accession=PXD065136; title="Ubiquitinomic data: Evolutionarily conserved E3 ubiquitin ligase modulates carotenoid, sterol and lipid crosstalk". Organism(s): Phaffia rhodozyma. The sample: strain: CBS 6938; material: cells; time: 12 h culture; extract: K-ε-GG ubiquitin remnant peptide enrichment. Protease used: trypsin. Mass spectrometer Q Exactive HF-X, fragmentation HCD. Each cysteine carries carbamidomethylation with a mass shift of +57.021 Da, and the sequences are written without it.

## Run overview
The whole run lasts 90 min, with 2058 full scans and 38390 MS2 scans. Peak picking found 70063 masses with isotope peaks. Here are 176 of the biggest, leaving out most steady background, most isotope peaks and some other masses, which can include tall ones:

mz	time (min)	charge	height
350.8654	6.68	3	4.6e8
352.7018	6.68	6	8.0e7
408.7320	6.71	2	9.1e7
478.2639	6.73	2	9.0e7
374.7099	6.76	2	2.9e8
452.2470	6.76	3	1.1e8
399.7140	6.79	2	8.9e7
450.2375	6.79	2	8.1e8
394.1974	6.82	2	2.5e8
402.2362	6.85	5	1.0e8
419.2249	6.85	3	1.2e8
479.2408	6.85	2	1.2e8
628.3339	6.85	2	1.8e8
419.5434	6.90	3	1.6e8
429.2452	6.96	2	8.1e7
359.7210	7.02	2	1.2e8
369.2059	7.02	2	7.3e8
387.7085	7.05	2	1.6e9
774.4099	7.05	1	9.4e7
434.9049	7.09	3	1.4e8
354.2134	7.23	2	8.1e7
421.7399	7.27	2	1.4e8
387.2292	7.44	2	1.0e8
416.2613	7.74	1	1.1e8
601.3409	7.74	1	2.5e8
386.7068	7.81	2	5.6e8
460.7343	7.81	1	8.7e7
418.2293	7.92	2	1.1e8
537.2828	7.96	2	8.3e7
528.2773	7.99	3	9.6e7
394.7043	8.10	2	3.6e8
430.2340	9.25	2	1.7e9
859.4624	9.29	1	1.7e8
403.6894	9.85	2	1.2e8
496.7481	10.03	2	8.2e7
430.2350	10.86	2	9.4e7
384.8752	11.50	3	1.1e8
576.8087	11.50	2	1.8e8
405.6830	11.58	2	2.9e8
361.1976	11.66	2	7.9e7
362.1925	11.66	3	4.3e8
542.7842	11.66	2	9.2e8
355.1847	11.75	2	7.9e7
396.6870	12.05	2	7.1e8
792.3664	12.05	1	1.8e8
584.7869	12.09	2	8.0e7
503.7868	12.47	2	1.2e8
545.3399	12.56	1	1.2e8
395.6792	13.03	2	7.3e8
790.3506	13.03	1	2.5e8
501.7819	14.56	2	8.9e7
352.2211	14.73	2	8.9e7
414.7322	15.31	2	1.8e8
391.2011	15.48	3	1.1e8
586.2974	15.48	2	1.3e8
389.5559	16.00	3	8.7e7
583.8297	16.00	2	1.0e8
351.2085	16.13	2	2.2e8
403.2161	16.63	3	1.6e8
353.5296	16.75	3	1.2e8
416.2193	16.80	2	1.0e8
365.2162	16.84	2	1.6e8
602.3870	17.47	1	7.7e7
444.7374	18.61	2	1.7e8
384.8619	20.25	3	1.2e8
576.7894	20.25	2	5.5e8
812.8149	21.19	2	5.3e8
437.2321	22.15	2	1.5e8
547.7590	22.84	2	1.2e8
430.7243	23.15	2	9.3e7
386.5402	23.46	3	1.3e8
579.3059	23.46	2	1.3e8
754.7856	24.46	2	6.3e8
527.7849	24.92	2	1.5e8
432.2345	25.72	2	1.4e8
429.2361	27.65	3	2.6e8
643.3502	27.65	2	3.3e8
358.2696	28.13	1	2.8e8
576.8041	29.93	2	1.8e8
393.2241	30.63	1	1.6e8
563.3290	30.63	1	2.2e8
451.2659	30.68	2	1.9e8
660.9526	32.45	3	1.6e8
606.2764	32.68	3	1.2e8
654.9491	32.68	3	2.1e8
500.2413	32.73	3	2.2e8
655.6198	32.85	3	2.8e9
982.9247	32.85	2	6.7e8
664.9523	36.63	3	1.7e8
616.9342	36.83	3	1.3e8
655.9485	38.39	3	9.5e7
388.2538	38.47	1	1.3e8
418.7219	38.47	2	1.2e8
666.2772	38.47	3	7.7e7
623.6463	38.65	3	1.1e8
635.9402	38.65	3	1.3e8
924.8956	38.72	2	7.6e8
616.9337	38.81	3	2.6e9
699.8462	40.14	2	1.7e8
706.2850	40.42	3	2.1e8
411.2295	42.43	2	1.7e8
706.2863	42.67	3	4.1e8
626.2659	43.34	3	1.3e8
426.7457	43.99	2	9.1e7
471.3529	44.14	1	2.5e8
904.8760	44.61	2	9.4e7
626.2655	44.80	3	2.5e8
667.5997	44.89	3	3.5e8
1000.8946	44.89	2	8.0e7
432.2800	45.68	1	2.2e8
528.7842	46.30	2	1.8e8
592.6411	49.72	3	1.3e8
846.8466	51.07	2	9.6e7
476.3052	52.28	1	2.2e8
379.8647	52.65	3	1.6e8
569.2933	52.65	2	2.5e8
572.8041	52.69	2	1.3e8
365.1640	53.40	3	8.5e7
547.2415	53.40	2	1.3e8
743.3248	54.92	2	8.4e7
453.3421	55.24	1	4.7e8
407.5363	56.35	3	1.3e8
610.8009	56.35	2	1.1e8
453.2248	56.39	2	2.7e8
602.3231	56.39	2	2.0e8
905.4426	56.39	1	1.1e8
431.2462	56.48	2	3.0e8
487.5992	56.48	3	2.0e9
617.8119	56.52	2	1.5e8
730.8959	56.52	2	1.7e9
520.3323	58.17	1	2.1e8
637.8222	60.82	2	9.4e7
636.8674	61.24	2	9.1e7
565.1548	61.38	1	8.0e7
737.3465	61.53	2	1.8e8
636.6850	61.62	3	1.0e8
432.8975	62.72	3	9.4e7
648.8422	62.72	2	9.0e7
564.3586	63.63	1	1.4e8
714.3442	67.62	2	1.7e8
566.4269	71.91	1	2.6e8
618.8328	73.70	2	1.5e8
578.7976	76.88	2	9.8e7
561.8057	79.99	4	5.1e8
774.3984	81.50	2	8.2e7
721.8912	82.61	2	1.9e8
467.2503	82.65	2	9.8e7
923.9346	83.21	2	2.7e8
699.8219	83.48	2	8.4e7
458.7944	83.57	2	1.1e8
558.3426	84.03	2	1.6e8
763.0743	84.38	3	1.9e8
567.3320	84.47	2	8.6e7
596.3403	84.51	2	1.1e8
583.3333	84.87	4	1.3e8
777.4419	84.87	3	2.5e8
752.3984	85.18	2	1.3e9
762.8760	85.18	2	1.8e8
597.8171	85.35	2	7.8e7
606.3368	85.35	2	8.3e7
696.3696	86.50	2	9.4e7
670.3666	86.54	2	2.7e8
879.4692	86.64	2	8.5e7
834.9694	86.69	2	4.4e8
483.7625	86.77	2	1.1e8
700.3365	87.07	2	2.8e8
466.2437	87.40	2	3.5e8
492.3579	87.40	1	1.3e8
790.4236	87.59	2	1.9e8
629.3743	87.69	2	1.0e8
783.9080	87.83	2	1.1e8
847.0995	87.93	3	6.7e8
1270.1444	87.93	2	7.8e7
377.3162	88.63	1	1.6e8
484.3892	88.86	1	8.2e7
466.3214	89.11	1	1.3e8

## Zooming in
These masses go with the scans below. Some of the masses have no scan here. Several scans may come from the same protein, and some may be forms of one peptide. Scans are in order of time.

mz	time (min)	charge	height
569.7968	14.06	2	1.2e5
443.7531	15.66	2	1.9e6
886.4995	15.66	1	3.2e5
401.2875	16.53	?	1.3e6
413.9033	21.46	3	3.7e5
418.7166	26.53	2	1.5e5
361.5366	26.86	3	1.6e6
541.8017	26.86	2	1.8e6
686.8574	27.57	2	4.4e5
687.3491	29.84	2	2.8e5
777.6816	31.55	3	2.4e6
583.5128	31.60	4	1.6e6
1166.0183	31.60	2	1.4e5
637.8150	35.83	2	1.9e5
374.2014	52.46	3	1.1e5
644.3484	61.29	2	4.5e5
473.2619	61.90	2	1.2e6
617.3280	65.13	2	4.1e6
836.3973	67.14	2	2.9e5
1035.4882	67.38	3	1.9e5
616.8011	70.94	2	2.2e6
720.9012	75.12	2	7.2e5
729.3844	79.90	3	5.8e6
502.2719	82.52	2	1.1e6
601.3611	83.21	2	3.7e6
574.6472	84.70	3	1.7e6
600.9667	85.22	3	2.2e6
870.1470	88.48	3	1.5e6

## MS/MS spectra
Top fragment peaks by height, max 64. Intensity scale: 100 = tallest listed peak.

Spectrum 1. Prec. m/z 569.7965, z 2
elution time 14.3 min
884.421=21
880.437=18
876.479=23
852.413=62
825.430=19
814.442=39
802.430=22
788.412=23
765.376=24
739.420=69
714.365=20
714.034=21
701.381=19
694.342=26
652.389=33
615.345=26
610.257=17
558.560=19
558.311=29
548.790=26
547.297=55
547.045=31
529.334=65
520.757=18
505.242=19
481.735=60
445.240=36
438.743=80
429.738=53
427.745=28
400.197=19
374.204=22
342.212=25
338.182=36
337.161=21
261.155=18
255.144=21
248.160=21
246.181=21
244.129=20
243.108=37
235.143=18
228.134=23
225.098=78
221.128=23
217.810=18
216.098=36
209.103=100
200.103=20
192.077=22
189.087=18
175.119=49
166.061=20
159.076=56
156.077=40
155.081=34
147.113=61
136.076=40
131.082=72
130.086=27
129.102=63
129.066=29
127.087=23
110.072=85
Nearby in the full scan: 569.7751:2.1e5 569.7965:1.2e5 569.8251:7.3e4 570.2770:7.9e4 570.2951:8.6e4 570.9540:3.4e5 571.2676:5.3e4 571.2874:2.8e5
Putative peptide: AHQTGDPLATK
Certainty: 99%
Competing matches: nothing close
Annotated peaks:
* 147.113 = y1
* 248.160 = y2
* 529.334 = y5
* 701.381 = y7
* 802.430 = y8
* 209.103 = b2
* 337.161 = b3
* 610.257 = b6
* 129.102 = y1-H2O
* 130.086 = y1-NH3
* 110.072 = H immonium

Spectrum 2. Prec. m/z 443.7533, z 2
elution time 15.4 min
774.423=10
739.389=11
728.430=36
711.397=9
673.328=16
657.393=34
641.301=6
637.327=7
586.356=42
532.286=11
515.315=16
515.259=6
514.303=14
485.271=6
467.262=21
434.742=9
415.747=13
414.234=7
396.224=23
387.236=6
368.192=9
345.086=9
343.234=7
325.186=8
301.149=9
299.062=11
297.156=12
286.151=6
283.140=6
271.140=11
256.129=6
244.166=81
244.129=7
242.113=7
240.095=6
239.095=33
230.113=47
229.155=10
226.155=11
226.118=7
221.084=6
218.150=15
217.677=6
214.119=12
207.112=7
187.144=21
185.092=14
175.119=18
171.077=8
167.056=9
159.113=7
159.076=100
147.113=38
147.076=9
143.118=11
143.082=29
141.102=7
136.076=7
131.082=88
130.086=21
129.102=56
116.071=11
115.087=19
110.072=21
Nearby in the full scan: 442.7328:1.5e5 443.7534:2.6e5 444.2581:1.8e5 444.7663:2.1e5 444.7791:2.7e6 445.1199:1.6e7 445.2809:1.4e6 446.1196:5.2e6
Putative peptide: SAAAAATVPK
Certainty: 99%
Competing matches: nothing close
Annotated peaks:
* 147.113 = y1
* 244.166 = y2
* 343.234 = y3
* 515.315 = y5
* 586.356 = y6
* 657.393 = y7
* 728.430 = y8
* 159.076 = b2
* 230.113 = b3
* 301.149 = b4
* 129.102 = y1-H2O
* 130.086 = y1-NH3
* 226.155 = y2-H2O
* 711.397 = y8-NH3
* 283.140 = b4-H2O
* 131.082 = a2
* 115.087 = internal AA-CO
* 143.082 = internal AA
* 214.119 = internal AAA
* 226.118 = internal AAT-H2O
* 244.129 = internal AAT

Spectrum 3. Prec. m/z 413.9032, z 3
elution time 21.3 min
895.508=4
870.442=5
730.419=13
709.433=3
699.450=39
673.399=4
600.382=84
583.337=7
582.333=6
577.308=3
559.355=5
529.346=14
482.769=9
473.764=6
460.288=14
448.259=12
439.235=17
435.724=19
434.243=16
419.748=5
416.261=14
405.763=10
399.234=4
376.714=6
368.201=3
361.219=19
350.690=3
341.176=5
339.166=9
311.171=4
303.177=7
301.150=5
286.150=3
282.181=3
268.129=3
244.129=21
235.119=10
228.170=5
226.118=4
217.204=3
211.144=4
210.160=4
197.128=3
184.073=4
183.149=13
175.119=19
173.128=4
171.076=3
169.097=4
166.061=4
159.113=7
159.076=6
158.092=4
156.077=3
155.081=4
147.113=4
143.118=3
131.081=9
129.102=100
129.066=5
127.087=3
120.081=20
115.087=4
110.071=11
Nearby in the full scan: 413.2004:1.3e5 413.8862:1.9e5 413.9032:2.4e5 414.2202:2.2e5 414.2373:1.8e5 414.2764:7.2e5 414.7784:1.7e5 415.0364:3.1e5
Putative peptide: FKPHGNVVSVR
Certainty: 99%
Competing matches: nothing close
Annotated peaks:
* 175.119 = y1
* 361.219 = y3
* 460.288 = y4
* 559.355 = y5
* 673.399 = y6
* 730.419 = y7
* 434.243 = y8^2+
* 482.769 = y9^2+
* 341.176 = b6^2+
* 158.092 = y1-NH3
* 473.764 = y9-H2O^2+
* 110.071 = H immonium
* 120.081 = F immonium

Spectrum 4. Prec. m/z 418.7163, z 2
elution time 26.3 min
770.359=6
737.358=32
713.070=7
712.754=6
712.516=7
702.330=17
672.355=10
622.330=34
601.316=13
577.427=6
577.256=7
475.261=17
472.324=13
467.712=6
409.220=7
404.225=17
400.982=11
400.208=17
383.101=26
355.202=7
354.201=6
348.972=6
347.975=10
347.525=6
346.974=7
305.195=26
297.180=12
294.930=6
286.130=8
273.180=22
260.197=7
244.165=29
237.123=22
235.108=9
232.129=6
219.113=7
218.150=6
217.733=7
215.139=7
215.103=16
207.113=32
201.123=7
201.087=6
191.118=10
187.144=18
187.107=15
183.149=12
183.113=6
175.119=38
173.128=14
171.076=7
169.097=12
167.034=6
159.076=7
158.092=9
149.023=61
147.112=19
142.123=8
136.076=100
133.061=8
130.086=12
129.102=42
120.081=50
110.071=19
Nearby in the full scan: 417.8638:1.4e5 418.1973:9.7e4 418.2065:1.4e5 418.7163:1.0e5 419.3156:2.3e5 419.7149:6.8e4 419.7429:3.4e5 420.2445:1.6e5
Putative peptide: VDFATQR
Certainty: 99%
Competing matches: nothing close
Annotated peaks:
* 175.119 = y1
* 404.225 = y3
* 475.261 = y4
* 622.330 = y5
* 737.358 = y6
* 215.103 = b2
* 158.092 = y1-NH3
* 187.107 = a2
* 120.081 = F immonium

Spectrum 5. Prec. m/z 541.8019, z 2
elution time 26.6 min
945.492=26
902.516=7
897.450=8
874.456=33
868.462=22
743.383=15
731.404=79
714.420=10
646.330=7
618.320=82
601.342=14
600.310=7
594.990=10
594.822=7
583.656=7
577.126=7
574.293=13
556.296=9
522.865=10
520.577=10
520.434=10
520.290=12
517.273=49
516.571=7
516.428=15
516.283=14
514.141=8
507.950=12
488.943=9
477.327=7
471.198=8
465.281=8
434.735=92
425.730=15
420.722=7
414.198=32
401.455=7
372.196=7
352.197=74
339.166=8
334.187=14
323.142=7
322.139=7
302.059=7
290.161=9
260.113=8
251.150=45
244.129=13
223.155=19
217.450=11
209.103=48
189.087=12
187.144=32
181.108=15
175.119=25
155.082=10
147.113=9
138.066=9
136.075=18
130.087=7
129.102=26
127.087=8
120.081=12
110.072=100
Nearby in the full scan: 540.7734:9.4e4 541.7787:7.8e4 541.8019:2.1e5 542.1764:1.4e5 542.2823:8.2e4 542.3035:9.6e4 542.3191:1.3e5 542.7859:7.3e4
Putative peptide: TLHLTPTGSR
Certainty: 99%
Competing matches: nothing close
Annotated peaks:
* 175.119 = y1
* 517.273 = y5
* 618.320 = y6
* 731.404 = y7
* 868.462 = y8
* 434.735 = y8^2+
* 352.197 = b3
* 465.281 = b4
* 600.310 = y6-H2O
* 425.730 = y8-H2O^2+
* 334.187 = b3-H2O
* 187.144 = a2
* 223.155 = internal LH-CO
* 251.150 = internal LH
* 110.072 = H immonium

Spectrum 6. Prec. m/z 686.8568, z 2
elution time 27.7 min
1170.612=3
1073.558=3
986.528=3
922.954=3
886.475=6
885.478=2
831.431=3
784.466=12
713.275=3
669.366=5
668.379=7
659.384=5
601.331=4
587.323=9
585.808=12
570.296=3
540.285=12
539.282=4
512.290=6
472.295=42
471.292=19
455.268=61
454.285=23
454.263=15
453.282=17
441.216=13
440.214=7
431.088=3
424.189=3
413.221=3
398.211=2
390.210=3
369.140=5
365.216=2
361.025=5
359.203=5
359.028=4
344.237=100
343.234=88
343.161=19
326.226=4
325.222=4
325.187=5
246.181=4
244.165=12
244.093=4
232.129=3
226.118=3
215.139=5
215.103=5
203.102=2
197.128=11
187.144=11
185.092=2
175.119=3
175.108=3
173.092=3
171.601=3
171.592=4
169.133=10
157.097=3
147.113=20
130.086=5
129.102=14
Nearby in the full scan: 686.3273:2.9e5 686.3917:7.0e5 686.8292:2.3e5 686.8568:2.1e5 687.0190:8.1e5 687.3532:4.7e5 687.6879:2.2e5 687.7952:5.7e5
Putative peptide: TTPSTSNGAQALPK
Certainty: 90%
Competing matches: nothing close
Annotated peaks:
* 147.113 = y1
* 244.165 = y2
* 885.478 = y9
* 986.528 = y10
* 1073.558 = y11
* 1170.612 = y12
* 585.808 = y12^2+
* 203.102 = b2
* 129.102 = y1-H2O
* 130.086 = y1-NH3
* 185.092 = b2-H2O
* 175.108 = a2

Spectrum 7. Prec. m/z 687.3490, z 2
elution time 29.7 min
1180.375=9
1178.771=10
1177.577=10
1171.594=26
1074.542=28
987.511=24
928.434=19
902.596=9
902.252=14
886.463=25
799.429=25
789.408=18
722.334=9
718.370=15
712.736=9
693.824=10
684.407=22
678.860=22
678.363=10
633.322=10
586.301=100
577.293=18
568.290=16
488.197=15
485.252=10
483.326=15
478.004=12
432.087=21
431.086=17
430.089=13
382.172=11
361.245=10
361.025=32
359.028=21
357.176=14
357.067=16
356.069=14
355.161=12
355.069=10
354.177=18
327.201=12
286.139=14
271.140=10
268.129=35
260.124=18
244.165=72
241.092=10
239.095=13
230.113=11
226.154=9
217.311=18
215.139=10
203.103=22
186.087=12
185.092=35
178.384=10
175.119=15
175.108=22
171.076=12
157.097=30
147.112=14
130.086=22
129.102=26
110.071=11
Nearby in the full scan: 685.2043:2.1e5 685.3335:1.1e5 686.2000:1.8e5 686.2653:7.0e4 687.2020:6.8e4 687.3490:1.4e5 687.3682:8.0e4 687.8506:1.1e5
Relative to scan 6, this peptide measures about 0.98 Da heavier. Shared peaks include scan 6's b2, y1 and y2. Moved by the same mass, divided by the ion's charge: scan 6's y9 to 886.463, y10 to 987.511, y11 to 1074.542, y12 to 1171.594, y12^2+ to 586.301.
Putative peptide: TTPSTSN[Deamidated]GAQALPK
Certainty: 98%
Competing matches: nothing close
Annotated peaks:
* 147.112 = y1
* 244.165 = y2
* 684.407 = y7
* 799.429 = y8
* 886.463 = y9
* 987.511 = y10
* 1074.542 = y11
* 1171.594 = y12
* 586.301 = y12^2+
* 203.103 = b2
* 129.102 = y1-H2O
* 130.086 = y1-NH3
* 226.154 = y2-H2O
* 485.252 = y10-H2O^2+
* 577.293 = y12-H2O^2+
* 185.092 = b2-H2O
* 175.108 = a2
* 268.129 = internal TPS-H2O
* 271.140 = internal AQA
* 286.139 = internal TPS
* 488.197 = internal PSTSN[Deamidated]

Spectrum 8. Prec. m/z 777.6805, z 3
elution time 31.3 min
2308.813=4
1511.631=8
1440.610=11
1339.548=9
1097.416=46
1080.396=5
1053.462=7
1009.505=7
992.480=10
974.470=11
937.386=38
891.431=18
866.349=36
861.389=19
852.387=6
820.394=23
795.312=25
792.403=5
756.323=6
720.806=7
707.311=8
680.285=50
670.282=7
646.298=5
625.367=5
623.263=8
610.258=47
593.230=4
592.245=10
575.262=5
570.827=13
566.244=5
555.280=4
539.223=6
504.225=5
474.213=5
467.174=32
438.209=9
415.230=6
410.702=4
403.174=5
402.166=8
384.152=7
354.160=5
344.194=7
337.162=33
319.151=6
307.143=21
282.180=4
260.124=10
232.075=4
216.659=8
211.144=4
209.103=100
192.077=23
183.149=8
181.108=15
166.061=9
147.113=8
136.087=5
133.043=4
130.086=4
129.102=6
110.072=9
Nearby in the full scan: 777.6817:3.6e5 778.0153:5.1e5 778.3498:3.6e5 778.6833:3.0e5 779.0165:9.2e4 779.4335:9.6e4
Relative to scan 1, this peptide measures about 1192.44 Da heavier. Shared peaks include scan 1's b2, b3, b6 and y1. Shifted by that mass: scan 1's y2 to 1440.610 (y12 here).
Putative peptide: AHQTGDPLATK[GG]CAADGGVCCK
Certainty: 99%
Competing matches: nothing close
Annotated peaks:
* 147.113 = y1
* 307.143 = y2
* 467.174 = y3
* 566.244 = y4
* 623.263 = y5
* 680.285 = y6
* 795.312 = y7
* 866.349 = y8
* 937.386 = y9
* 1097.416 = y10
* 1339.548 = y11
* 670.282 = y11^2+
* 1440.610 = y12
* 720.806 = y12^2+
* 1511.631 = y13
* 756.323 = y13^2+
* 861.389 = y15^2+
* 209.103 = b2
* 337.162 = b3
* 438.209 = b4
* 610.258 = b6
* 707.311 = b7
* 354.160 = b7^2+
* 820.394 = b8
* 410.702 = b8^2+
* 891.431 = b9
* 992.480 = b10
* 129.102 = y1-H2O
* 130.086 = y1-NH3
* 1080.396 = y10-NH3
* 852.387 = y15-H2O^2+
* 1053.462 = y19-NH3^2+
* 319.151 = b3-H2O
* 592.245 = b6-H2O
* 593.230 = b6-NH3
* 974.470 = b10-H2O
* 181.108 = a2
* 792.403 = a8
* 183.149 = internal PL-CO
* 211.144 = internal PL
* 232.075 = internal CA
* 282.180 = internal PLA
* 344.194 = internal TK[GG]
* 403.174 = internal K[GG]C
* 415.230 = internal ATK[GG]
* 474.213 = internal K[GG]CA
* 504.225 = internal TK[GG]C
* 575.262 = internal ATK[GG]C
* 625.367 = internal PLATK[GG]
* 110.072 = H immonium
* 133.043 = C(cam) immonium

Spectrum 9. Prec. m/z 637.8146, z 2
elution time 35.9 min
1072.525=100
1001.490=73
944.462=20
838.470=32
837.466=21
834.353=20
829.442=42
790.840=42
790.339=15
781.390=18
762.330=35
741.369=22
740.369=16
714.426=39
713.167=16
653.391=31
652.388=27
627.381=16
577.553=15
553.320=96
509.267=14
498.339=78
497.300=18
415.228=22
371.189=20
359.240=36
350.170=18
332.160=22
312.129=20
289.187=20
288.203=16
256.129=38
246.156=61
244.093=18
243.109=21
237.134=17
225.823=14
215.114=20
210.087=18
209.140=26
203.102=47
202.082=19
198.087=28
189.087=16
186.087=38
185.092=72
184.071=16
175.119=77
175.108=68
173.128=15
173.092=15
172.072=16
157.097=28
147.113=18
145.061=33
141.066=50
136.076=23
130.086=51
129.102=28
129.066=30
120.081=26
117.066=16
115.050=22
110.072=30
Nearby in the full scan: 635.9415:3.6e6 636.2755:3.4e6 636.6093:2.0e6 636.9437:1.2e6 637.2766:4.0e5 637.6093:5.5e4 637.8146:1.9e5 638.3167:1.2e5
Putative peptide: TTAGDDSEPILR
Certainty: 99%
Competing matches: nothing close
Annotated peaks:
* 175.119 = y1
* 288.203 = y2
* 498.339 = y4
* 627.381 = y5
* 829.442 = y7
* 415.228 = y7^2+
* 944.462 = y8
* 1001.490 = y9
* 1072.525 = y10
* 203.102 = b2
* 185.092 = b2-H2O
* 256.129 = b3-H2O
* 175.108 = a2
* 244.093 = internal AGD

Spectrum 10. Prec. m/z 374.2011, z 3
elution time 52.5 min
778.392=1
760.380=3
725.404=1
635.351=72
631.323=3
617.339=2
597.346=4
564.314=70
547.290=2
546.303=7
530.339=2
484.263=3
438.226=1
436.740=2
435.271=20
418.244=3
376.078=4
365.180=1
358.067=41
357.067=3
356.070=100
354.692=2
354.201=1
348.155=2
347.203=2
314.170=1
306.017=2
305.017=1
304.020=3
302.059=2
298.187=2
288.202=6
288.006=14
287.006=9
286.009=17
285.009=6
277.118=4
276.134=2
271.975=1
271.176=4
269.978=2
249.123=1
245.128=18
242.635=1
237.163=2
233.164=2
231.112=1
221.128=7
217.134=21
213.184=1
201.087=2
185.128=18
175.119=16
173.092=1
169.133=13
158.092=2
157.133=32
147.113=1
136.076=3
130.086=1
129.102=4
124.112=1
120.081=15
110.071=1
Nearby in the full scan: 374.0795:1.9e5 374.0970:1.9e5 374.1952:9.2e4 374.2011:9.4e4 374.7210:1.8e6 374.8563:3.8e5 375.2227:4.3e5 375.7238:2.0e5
Putative peptide: TFFQIHTAR
Certainty: 90%
Competing matches: nothing close
Annotated peaks:
* 175.119 = y1
* 347.203 = y3
* 484.263 = y4
* 242.635 = y4^2+
* 597.346 = y5
* 725.404 = y6
* 436.740 = y7^2+
* 249.123 = b2
* 438.226 = b7^2+
* 158.092 = y1-NH3
* 354.201 = y6-H2O^2+
* 354.692 = y6-NH3^2+
* 231.112 = b2-H2O
* 221.128 = a2
* 110.071 = H immonium
* 120.081 = F immonium

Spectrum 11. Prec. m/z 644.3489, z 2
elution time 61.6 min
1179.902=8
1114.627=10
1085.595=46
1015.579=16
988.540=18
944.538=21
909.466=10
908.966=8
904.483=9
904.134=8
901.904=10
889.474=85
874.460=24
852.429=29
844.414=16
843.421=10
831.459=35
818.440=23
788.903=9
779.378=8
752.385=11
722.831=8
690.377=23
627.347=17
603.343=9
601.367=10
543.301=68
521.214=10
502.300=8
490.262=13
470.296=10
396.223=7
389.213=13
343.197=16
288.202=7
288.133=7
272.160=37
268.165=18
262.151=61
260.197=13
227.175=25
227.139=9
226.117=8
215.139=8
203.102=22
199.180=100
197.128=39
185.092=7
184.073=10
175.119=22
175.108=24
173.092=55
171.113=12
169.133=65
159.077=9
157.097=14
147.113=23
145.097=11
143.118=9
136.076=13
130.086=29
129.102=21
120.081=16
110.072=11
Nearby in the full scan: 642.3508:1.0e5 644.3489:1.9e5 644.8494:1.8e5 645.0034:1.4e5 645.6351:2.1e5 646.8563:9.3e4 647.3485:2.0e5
Putative peptide: TTPVAQSILDSR
Certainty: 99%
Competing matches: nothing close
Annotated peaks:
* 175.119 = y1
* 262.151 = y2
* 490.262 = y4
* 603.343 = y5
* 690.377 = y6
* 818.440 = y7
* 889.474 = y8
* 988.540 = y9
* 1085.595 = y10
* 543.301 = y10^2+
* 203.102 = b2
* 185.092 = b2-H2O
* 175.108 = a2
* 272.160 = a3
* 268.165 = internal PVA
* 396.223 = internal PVAQ

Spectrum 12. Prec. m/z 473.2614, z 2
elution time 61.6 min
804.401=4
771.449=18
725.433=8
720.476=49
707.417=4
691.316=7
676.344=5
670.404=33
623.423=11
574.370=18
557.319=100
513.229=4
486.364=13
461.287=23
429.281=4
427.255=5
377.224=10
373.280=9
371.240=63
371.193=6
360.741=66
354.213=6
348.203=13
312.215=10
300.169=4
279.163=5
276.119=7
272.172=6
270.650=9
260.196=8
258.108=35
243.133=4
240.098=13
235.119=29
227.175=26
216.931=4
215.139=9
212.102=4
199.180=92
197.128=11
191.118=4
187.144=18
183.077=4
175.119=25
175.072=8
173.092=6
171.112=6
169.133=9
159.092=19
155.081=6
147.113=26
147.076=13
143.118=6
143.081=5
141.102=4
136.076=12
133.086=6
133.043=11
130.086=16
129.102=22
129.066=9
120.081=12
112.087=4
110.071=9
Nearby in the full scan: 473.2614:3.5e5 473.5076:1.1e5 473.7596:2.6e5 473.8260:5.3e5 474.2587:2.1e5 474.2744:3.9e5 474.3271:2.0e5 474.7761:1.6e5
Putative peptide: SSTLWPVR
Certainty: 99%
Competing matches: nothing close
Annotated peaks:
* 175.119 = y1
* 371.240 = y3
* 557.319 = y4
* 279.163 = y4^2+
* 670.404 = y5
* 771.449 = y6
* 175.072 = b2
* 276.119 = b3
* 354.213 = y3-NH3
* 270.650 = y4-NH3^2+
* 377.224 = y6-H2O^2+
* 258.108 = b3-H2O
* 371.193 = b4-H2O
* 147.076 = a2
* 112.087 = R-NH3 immonium
* 159.092 = W immonium
Apparently also in the isolation window: LLPHIIIK, 2+, precursor 473.83. Ions: y1 147.113, b2 227.175, y2 260.196, y3 373.280, b4 461.287, y4 486.364, b5 574.370, y5 623.423, y6 720.476

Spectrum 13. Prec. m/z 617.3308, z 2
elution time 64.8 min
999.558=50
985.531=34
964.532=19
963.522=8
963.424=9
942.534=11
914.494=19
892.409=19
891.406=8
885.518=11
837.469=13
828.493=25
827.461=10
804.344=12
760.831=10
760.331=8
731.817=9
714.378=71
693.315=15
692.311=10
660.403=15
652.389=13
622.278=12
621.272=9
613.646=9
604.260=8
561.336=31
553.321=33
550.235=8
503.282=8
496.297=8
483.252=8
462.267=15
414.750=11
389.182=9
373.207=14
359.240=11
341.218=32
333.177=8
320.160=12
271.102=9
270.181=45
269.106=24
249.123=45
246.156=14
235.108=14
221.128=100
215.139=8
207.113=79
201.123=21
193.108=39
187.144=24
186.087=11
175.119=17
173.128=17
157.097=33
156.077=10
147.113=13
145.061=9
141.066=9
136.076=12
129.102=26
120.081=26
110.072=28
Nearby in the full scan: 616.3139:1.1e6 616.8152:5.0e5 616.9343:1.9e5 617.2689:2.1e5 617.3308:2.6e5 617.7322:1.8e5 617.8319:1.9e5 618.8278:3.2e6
Putative peptide: SFGGGPAVVSSLR
Certainty: 95%
Competing matches: nothing close
Annotated peaks:
* 175.119 = y1
* 462.267 = y4
* 561.336 = y5
* 660.403 = y6
* 828.493 = y8
* 414.750 = y8^2+
* 885.518 = y9
* 942.534 = y10
* 999.558 = y11
* 235.108 = b2
* 207.113 = a2
* 270.181 = internal AVV
* 373.207 = internal VVSS
* 120.081 = F immonium

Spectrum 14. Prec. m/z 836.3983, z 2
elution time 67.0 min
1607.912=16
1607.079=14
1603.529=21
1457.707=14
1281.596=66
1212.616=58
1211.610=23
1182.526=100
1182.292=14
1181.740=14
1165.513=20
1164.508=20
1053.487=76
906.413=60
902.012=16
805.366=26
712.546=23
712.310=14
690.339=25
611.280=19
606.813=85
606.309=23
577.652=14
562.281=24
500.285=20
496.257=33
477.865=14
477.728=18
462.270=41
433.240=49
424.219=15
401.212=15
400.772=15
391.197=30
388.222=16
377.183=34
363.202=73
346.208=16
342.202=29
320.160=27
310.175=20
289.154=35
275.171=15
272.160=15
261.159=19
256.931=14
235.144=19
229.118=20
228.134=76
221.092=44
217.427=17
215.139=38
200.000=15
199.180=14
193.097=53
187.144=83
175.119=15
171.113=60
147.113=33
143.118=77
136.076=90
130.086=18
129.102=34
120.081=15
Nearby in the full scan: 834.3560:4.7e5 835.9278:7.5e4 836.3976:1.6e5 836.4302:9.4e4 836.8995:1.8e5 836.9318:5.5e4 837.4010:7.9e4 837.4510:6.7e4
Putative peptide: GIGYVEFTDQESAQK
Certainty: 99%
Competing matches: nothing close
Annotated peaks:
* 147.113 = y1
* 275.171 = y2
* 346.208 = y3
* 433.240 = y4
* 562.281 = y5
* 690.339 = y6
* 805.366 = y7
* 906.413 = y8
* 1053.487 = y9
* 1182.526 = y10
* 1281.596 = y11
* 171.113 = b2
* 228.134 = b3
* 391.197 = b4
* 129.102 = y1-H2O
* 130.086 = y1-NH3
* 1164.508 = y10-H2O
* 143.118 = a2
* 363.202 = a4
* 193.097 = internal GY-CO
* 221.092 = internal GY
* 229.118 = internal VE
* 320.160 = internal GYV
* 120.081 = F immonium
* 136.076 = Y immonium
* 1165.513 = y10-H2O isotope

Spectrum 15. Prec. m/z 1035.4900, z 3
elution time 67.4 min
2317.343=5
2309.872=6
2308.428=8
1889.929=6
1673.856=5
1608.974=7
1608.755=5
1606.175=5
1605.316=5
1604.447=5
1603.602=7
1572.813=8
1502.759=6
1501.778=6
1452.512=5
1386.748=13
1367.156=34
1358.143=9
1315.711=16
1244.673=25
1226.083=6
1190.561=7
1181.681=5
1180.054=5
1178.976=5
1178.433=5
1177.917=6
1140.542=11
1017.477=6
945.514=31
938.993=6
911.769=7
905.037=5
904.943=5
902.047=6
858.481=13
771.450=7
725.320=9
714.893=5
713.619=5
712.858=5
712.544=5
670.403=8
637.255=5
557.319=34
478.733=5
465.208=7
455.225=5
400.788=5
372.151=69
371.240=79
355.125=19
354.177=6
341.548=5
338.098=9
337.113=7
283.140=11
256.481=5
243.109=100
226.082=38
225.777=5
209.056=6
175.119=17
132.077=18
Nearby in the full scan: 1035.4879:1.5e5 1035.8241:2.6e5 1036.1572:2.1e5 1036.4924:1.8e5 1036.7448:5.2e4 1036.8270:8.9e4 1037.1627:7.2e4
Against scan 12, this peptide measures about 2158.94 Da heavier. The peaks in common include scan 12's y1, y3, y4, y5 and y6.
Putative peptide: NQEPANATGSSSASETADAAGK[GG]SSTLWPVR
Certainty: 99%
Competing matches: nothing close
Annotated peaks:
* 175.119 = y1
* 371.240 = y3
* 557.319 = y4
* 670.403 = y5
* 771.450 = y6
* 858.481 = y7
* 945.514 = y8
* 1244.673 = y10
* 1315.711 = y11
* 1386.748 = y12
* 1501.778 = y13
* 1572.813 = y14
* 1673.856 = y15
* 1889.929 = y17
* 1190.561 = y23^2+
* 1226.083 = y24^2+
* 1367.156 = y27^2+
* 911.769 = y27^3+
* 243.109 = b2
* 372.151 = b3
* 725.320 = b7
* 1358.143 = y27-H2O^2+
* 226.082 = b2-NH3
* 355.125 = b3-NH3
* 637.255 = b6-NH3
* 283.140 = internal PAN
* 354.177 = internal PANA
* 455.225 = internal PANAT

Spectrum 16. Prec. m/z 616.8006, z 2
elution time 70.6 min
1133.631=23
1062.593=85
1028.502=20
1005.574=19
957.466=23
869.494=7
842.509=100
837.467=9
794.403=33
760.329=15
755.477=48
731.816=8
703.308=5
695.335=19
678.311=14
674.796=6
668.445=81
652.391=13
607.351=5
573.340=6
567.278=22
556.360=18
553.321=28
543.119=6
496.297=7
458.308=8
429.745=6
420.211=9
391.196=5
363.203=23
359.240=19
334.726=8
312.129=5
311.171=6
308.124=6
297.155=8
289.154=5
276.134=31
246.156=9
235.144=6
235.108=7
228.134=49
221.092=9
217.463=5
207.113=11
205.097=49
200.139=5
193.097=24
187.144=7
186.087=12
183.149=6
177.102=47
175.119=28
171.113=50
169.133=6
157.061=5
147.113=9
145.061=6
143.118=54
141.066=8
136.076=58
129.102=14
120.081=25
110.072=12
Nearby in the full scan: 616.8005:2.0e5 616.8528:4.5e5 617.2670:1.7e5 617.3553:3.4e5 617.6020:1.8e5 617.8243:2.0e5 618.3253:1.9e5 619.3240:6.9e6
Putative peptide: GFAYVQFGSEK
Certainty: 99%
Competing matches: nothing close
Annotated peaks:
* 147.113 = y1
* 420.211 = y4
* 567.278 = y5
* 695.335 = y6
* 794.403 = y7
* 1028.502 = y9
* 205.097 = b2
* 276.134 = b3
* 129.102 = y1-H2O
* 678.311 = y6-NH3
* 177.102 = a2
* 120.081 = F immonium
* 136.076 = Y immonium
Apparently also in the isolation window: VAGYSSPIVALR, 2+, precursor 616.85. Ions: b2 171.113, y1 175.119, b3 228.134, y3 359.240, b4 391.196, y4 458.308, y6 668.445, y7 755.477, y8 842.509, y9 1005.574, y10 1062.593, y11 1133.631

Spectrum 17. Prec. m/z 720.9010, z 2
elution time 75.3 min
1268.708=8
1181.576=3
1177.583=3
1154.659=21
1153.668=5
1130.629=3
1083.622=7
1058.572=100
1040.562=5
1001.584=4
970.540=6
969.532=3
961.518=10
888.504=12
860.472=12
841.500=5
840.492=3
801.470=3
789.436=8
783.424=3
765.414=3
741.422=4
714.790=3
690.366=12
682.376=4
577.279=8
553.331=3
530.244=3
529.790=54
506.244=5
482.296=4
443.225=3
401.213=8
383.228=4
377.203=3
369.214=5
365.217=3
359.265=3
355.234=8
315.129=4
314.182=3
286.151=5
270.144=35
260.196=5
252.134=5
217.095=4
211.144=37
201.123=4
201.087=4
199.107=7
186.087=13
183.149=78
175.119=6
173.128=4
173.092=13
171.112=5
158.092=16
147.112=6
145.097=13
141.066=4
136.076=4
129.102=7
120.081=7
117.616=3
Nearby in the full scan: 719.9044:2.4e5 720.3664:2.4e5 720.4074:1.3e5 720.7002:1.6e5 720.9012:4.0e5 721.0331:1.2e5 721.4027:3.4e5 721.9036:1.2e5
Putative peptide: TAPIPTAVLAETEK
Certainty: 99%
Competing matches: nothing close
Annotated peaks:
* 147.112 = y1
* 377.203 = y3
* 506.244 = y4
* 577.279 = y5
* 690.366 = y6
* 789.436 = y7
* 860.472 = y8
* 961.518 = y9
* 1058.572 = y10
* 529.790 = y10^2+
* 1268.708 = y12
* 173.092 = b2
* 270.144 = b3
* 383.228 = b4
* 129.102 = y1-H2O
* 1040.562 = y10-H2O
* 252.134 = b3-H2O
* 365.217 = b4-H2O
* 145.097 = a2
* 355.234 = a4
* 171.112 = internal AV
* 183.149 = internal PI-CO
* 199.107 = internal PT
* 201.087 = internal AE
* 211.144 = internal PI
* 369.214 = internal PTAV
* 482.296 = internal PTAVL
* 553.331 = internal PTAVLA

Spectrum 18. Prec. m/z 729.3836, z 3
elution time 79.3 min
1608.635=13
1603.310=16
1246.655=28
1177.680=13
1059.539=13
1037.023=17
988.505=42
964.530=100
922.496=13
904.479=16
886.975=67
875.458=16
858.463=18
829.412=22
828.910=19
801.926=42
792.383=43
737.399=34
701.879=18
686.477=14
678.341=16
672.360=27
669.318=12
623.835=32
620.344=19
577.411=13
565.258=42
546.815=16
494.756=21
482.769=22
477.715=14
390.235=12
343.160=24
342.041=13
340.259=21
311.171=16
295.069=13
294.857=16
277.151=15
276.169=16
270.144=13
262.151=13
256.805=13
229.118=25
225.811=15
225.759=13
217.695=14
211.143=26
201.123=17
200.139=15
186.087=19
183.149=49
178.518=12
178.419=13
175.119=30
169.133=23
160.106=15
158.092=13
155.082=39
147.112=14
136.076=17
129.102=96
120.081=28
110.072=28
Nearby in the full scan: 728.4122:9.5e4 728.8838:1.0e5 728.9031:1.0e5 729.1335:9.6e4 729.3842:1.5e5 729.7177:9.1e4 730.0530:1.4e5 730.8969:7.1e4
Putative peptide: LDNAGLEAYFKPHGNVVSVR
Certainty: 99%
Competing matches: nothing close
Annotated peaks:
* 175.119 = y1
* 964.530 = y9
* 482.769 = y9^2+
* 546.815 = y10^2+
* 620.344 = y11^2+
* 701.879 = y12^2+
* 737.399 = y13^2+
* 801.926 = y14^2+
* 858.463 = y15^2+
* 886.975 = y16^2+
* 922.496 = y17^2+
* 1037.023 = y19^2+
* 229.118 = b2
* 343.160 = b3
* 158.092 = y1-NH3
* 201.123 = a2
* 110.072 = H immonium
* 120.081 = F immonium
* 136.076 = Y immonium

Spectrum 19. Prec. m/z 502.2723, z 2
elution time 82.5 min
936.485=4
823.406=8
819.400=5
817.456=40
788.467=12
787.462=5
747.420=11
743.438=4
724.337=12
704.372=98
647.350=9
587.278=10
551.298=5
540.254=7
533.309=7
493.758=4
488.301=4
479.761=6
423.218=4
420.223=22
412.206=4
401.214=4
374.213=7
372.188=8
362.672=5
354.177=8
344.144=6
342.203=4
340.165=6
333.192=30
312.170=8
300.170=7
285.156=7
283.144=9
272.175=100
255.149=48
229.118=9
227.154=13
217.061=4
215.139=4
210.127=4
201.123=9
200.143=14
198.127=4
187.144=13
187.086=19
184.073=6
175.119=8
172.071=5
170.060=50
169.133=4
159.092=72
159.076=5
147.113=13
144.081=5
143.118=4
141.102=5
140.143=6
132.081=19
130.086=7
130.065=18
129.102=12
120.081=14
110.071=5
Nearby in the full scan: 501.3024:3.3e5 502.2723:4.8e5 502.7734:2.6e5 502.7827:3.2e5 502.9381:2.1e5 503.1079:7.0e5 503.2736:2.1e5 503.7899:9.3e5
Putative peptide: WIGNLSWK
Certainty: 99%
Competing matches: nothing close
Annotated peaks:
* 147.113 = y1
* 333.192 = y2
* 420.223 = y3
* 533.309 = y4
* 647.350 = y5
* 704.372 = y6
* 817.456 = y7
* 300.170 = b2
* 129.102 = y1-H2O
* 130.086 = y1-NH3
* 272.175 = a2
* 493.758 = precursor-NH3^2+
* 172.071 = internal GN
* 201.123 = internal LS
* 285.156 = internal IGN
* 372.188 = internal GNLS
* 159.092 = W immonium

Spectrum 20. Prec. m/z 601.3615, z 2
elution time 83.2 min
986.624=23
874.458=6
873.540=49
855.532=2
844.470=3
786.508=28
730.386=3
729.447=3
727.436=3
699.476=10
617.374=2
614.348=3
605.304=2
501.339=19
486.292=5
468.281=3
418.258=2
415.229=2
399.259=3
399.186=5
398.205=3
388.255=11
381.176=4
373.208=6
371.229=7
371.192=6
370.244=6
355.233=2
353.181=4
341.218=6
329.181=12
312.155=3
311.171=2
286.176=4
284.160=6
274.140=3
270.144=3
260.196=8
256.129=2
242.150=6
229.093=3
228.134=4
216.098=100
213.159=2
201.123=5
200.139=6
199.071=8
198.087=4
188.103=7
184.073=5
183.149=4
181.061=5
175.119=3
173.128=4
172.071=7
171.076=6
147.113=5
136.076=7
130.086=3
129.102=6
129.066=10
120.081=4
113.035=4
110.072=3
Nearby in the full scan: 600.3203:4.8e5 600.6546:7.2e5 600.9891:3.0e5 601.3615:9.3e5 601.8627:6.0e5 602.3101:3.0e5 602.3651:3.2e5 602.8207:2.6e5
Putative peptide: TNLSSVVLQLK
Certainty: 99%
Competing matches: nothing close
Annotated peaks:
* 147.113 = y1
* 260.196 = y2
* 388.255 = y3
* 501.339 = y4
* 699.476 = y6
* 786.508 = y7
* 873.540 = y8
* 986.624 = y9
* 216.098 = b2
* 329.181 = b3
* 129.102 = y1-H2O
* 130.086 = y1-NH3
* 370.244 = y3-H2O
* 371.229 = y3-NH3
* 855.532 = y8-H2O
* 198.087 = b2-H2O
* 199.071 = b2-NH3
* 311.171 = b3-H2O
* 312.155 = b3-NH3
* 398.205 = b4-H2O
* 399.186 = b4-NH3
* 188.103 = a2
* 173.128 = internal LS-CO
* 200.139 = internal NL-CO
* 201.123 = internal LS
* 213.159 = internal VL
* 228.134 = internal NL
* 242.150 = internal LQ
* 256.129 = internal SSV-H2O
* 274.140 = internal SSV
* 286.176 = internal SVV
* 341.218 = internal VLQ
* 355.233 = internal LQL
* 373.208 = internal SSVV
* 399.259 = internal SVVL

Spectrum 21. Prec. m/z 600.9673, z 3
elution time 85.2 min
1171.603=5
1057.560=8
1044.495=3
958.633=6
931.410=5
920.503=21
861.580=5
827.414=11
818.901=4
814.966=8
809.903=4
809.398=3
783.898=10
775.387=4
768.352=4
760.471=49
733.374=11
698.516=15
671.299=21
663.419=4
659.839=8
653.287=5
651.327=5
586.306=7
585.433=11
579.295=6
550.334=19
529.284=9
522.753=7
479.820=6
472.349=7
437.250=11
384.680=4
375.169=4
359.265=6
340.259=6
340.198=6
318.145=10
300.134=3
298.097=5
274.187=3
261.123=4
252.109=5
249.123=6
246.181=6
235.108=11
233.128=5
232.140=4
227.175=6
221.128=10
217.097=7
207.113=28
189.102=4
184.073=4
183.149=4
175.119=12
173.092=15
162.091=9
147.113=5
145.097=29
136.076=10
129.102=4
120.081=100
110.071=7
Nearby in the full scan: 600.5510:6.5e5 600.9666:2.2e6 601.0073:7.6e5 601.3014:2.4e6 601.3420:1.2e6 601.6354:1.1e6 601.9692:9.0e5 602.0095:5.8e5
Putative peptide: FSTFFNHCPILYVR
Certainty: 99%
Competing matches: nothing close
Annotated peaks:
* 175.119 = y1
* 274.187 = y2
* 437.250 = y3
* 550.334 = y4
* 663.419 = y5
* 760.471 = y6
* 920.503 = y7
* 1057.560 = y8
* 529.284 = y8^2+
* 1171.603 = y9
* 586.306 = y9^2+
* 659.839 = y10^2+
* 733.374 = y11^2+
* 783.898 = y12^2+
* 827.414 = y13^2+
* 235.108 = b2
* 651.327 = y10-NH3^2+
* 775.387 = y12-NH3^2+
* 818.901 = y13-NH3^2+
* 217.097 = b2-H2O
* 318.145 = b3-H2O
* 207.113 = a2
* 221.128 = internal TF-CO
* 227.175 = internal IL
* 249.123 = internal TF
* 252.109 = internal NH
* 298.097 = internal HC
* 110.071 = H immonium
* 120.081 = F immonium
* 136.076 = Y immonium

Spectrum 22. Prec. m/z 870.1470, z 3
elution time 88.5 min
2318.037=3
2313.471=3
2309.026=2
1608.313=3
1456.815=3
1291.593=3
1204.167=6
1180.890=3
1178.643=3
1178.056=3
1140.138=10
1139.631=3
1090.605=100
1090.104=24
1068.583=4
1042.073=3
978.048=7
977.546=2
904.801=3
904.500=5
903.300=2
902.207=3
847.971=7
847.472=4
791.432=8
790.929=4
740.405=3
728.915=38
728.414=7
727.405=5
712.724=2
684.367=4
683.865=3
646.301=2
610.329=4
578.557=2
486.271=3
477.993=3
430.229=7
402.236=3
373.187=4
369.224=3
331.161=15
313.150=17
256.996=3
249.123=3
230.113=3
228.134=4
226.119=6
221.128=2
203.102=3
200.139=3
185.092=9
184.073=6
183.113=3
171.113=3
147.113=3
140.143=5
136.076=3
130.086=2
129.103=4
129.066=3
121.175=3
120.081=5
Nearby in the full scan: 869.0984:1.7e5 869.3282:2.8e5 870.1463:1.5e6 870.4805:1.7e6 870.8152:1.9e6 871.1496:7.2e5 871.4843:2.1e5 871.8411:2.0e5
Putative peptide: TTQVPQFLLTLFPNTPSTPRPPR
Certainty: 90%
Competing matches: nothing close
Annotated peaks:
* 369.224 = y3
* 610.329 = y11^2+
* 683.865 = y12^2+
* 740.405 = y13^2+
* 790.929 = y14^2+
* 847.472 = y15^2+
* 977.546 = y17^2+
* 1090.104 = y19^2+
* 1139.631 = y20^2+
* 203.102 = b2
* 331.161 = b3
* 430.229 = b4
* 185.092 = b2-H2O
* 313.150 = b3-H2O
* 402.236 = a4
* 373.187 = internal PQF
* 486.271 = internal PQFL
* 120.081 = F immonium
* 684.367 = y12^2+ isotope
* 847.971 = y15^2+ isotope

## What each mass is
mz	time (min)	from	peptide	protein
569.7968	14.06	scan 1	AHQTGDPLATK	Uncharacterized membrane protein (A0A0F7SFY2)
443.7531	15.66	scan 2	SAAAAATVPK	Nuclear localization sequence binding protein (A0A0F7SMB4)
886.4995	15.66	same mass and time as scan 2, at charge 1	SAAAAATVPK	Nuclear localization sequence binding protein (A0A0F7SMB4)
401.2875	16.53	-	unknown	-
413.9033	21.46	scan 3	FKPHGNVVSVR	Nuclear localization sequence binding protein (A0A0F7SMB4)
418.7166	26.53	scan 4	VDFATQR	Nuclear localization sequence binding protein (A0A0F7SMB4)
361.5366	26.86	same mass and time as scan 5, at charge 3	TLHLTPTGSR	RNA helicase (A0A0F7SGI6)
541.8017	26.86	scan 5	TLHLTPTGSR	RNA helicase (A0A0F7SGI6)
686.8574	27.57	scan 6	TTPSTSNGAQALPK	Uncharacterized membrane protein (A0A0F7SFY2)
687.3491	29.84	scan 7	TTPSTSN[Deamidated]GAQALPK	Uncharacterized membrane protein (A0A0F7SFY2)
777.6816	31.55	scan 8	AHQTGDPLATK[GG]CAADGGVCCK	Uncharacterized membrane protein (A0A0F7SFY2)
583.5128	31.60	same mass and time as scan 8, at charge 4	AHQTGDPLATK[GG]CAADGGVCCK	Uncharacterized membrane protein (A0A0F7SFY2)
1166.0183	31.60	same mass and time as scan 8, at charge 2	AHQTGDPLATK[GG]CAADGGVCCK	Uncharacterized membrane protein (A0A0F7SFY2)
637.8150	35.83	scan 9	TTAGDDSEPILR	RNA helicase (A0A0F7SGI6)
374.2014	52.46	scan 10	TFFQIHTAR	RNA helicase (A0A0F7SGI6)
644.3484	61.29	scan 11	TTPVAQSILDSR	Uncharacterized protein family FLILHELTA (A0A0F7SPI8)
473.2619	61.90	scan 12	SSTLWPVR	Uncharacterized membrane protein (A0A0F7SFY2)
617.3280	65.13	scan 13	SFGGGPAVVSSLR	Uncharacterized protein family FLILHELTA (A0A0F7SPI8)
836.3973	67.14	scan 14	GIGYVEFTDQESAQK	Nuclear localization sequence binding protein (A0A0F7SMB4)
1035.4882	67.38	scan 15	NQEPANATGSSSASETADAAGK[GG]SSTLWPVR	Uncharacterized membrane protein (A0A0F7SFY2)
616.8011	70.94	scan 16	GFAYVQFGSEK	Nuclear localization sequence binding protein (A0A0F7SMB4)
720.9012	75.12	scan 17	TAPIPTAVLAETEK	RNA helicase (A0A0F7SGI6)
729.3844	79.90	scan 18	LDNAGLEAYFKPHGNVVSVR	Nuclear localization sequence binding protein (A0A0F7SMB4)
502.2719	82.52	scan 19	WIGNLSWK	Nuclear localization sequence binding protein (A0A0F7SMB4)
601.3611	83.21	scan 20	TNLSSVVLQLK	RNA helicase (A0A0F7SGI6)
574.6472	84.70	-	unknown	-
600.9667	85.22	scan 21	FSTFFNHCPILYVR	RNA helicase (A0A0F7SGI6)
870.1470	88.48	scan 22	TTQVPQFLLTLFPNTPSTPRPPR	RNA helicase (A0A0F7SGI6)

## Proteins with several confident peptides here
- Scans 1, 6, 7, 8, 12 and 15: 5 peptides of Uncharacterized membrane protein (A0A0F7SFY2, Phaffia rhodozyma). These scans cover residues 2-15, 19-48 and 66-86 of its 365 residues.
- Scans 2, 3, 4, 14, 16, 18 and 19: 7 peptides of Nuclear localization sequence binding protein (A0A0F7SMB4, Phaffia rhodozyma). These scans cover residues 10-19, 108-135, 147-161, 180-186 and 248-258 of its 319 residues.
- Scans 5, 9, 10, 17, 20, 21 and 22: 7 peptides of RNA helicase (A0A0F7SGI6, Phaffia rhodozyma). These scans cover residues 27-40, 155-177, 303-316, 341-349, 502-512, 549-558 and 679-690 of its 771 residues.
- Scans 11 and 13: 2 peptides of Uncharacterized protein family FLILHELTA (A0A0F7SPI8, Phaffia rhodozyma). These scans cover residues 59-71 and 123-134 of its 196 residues.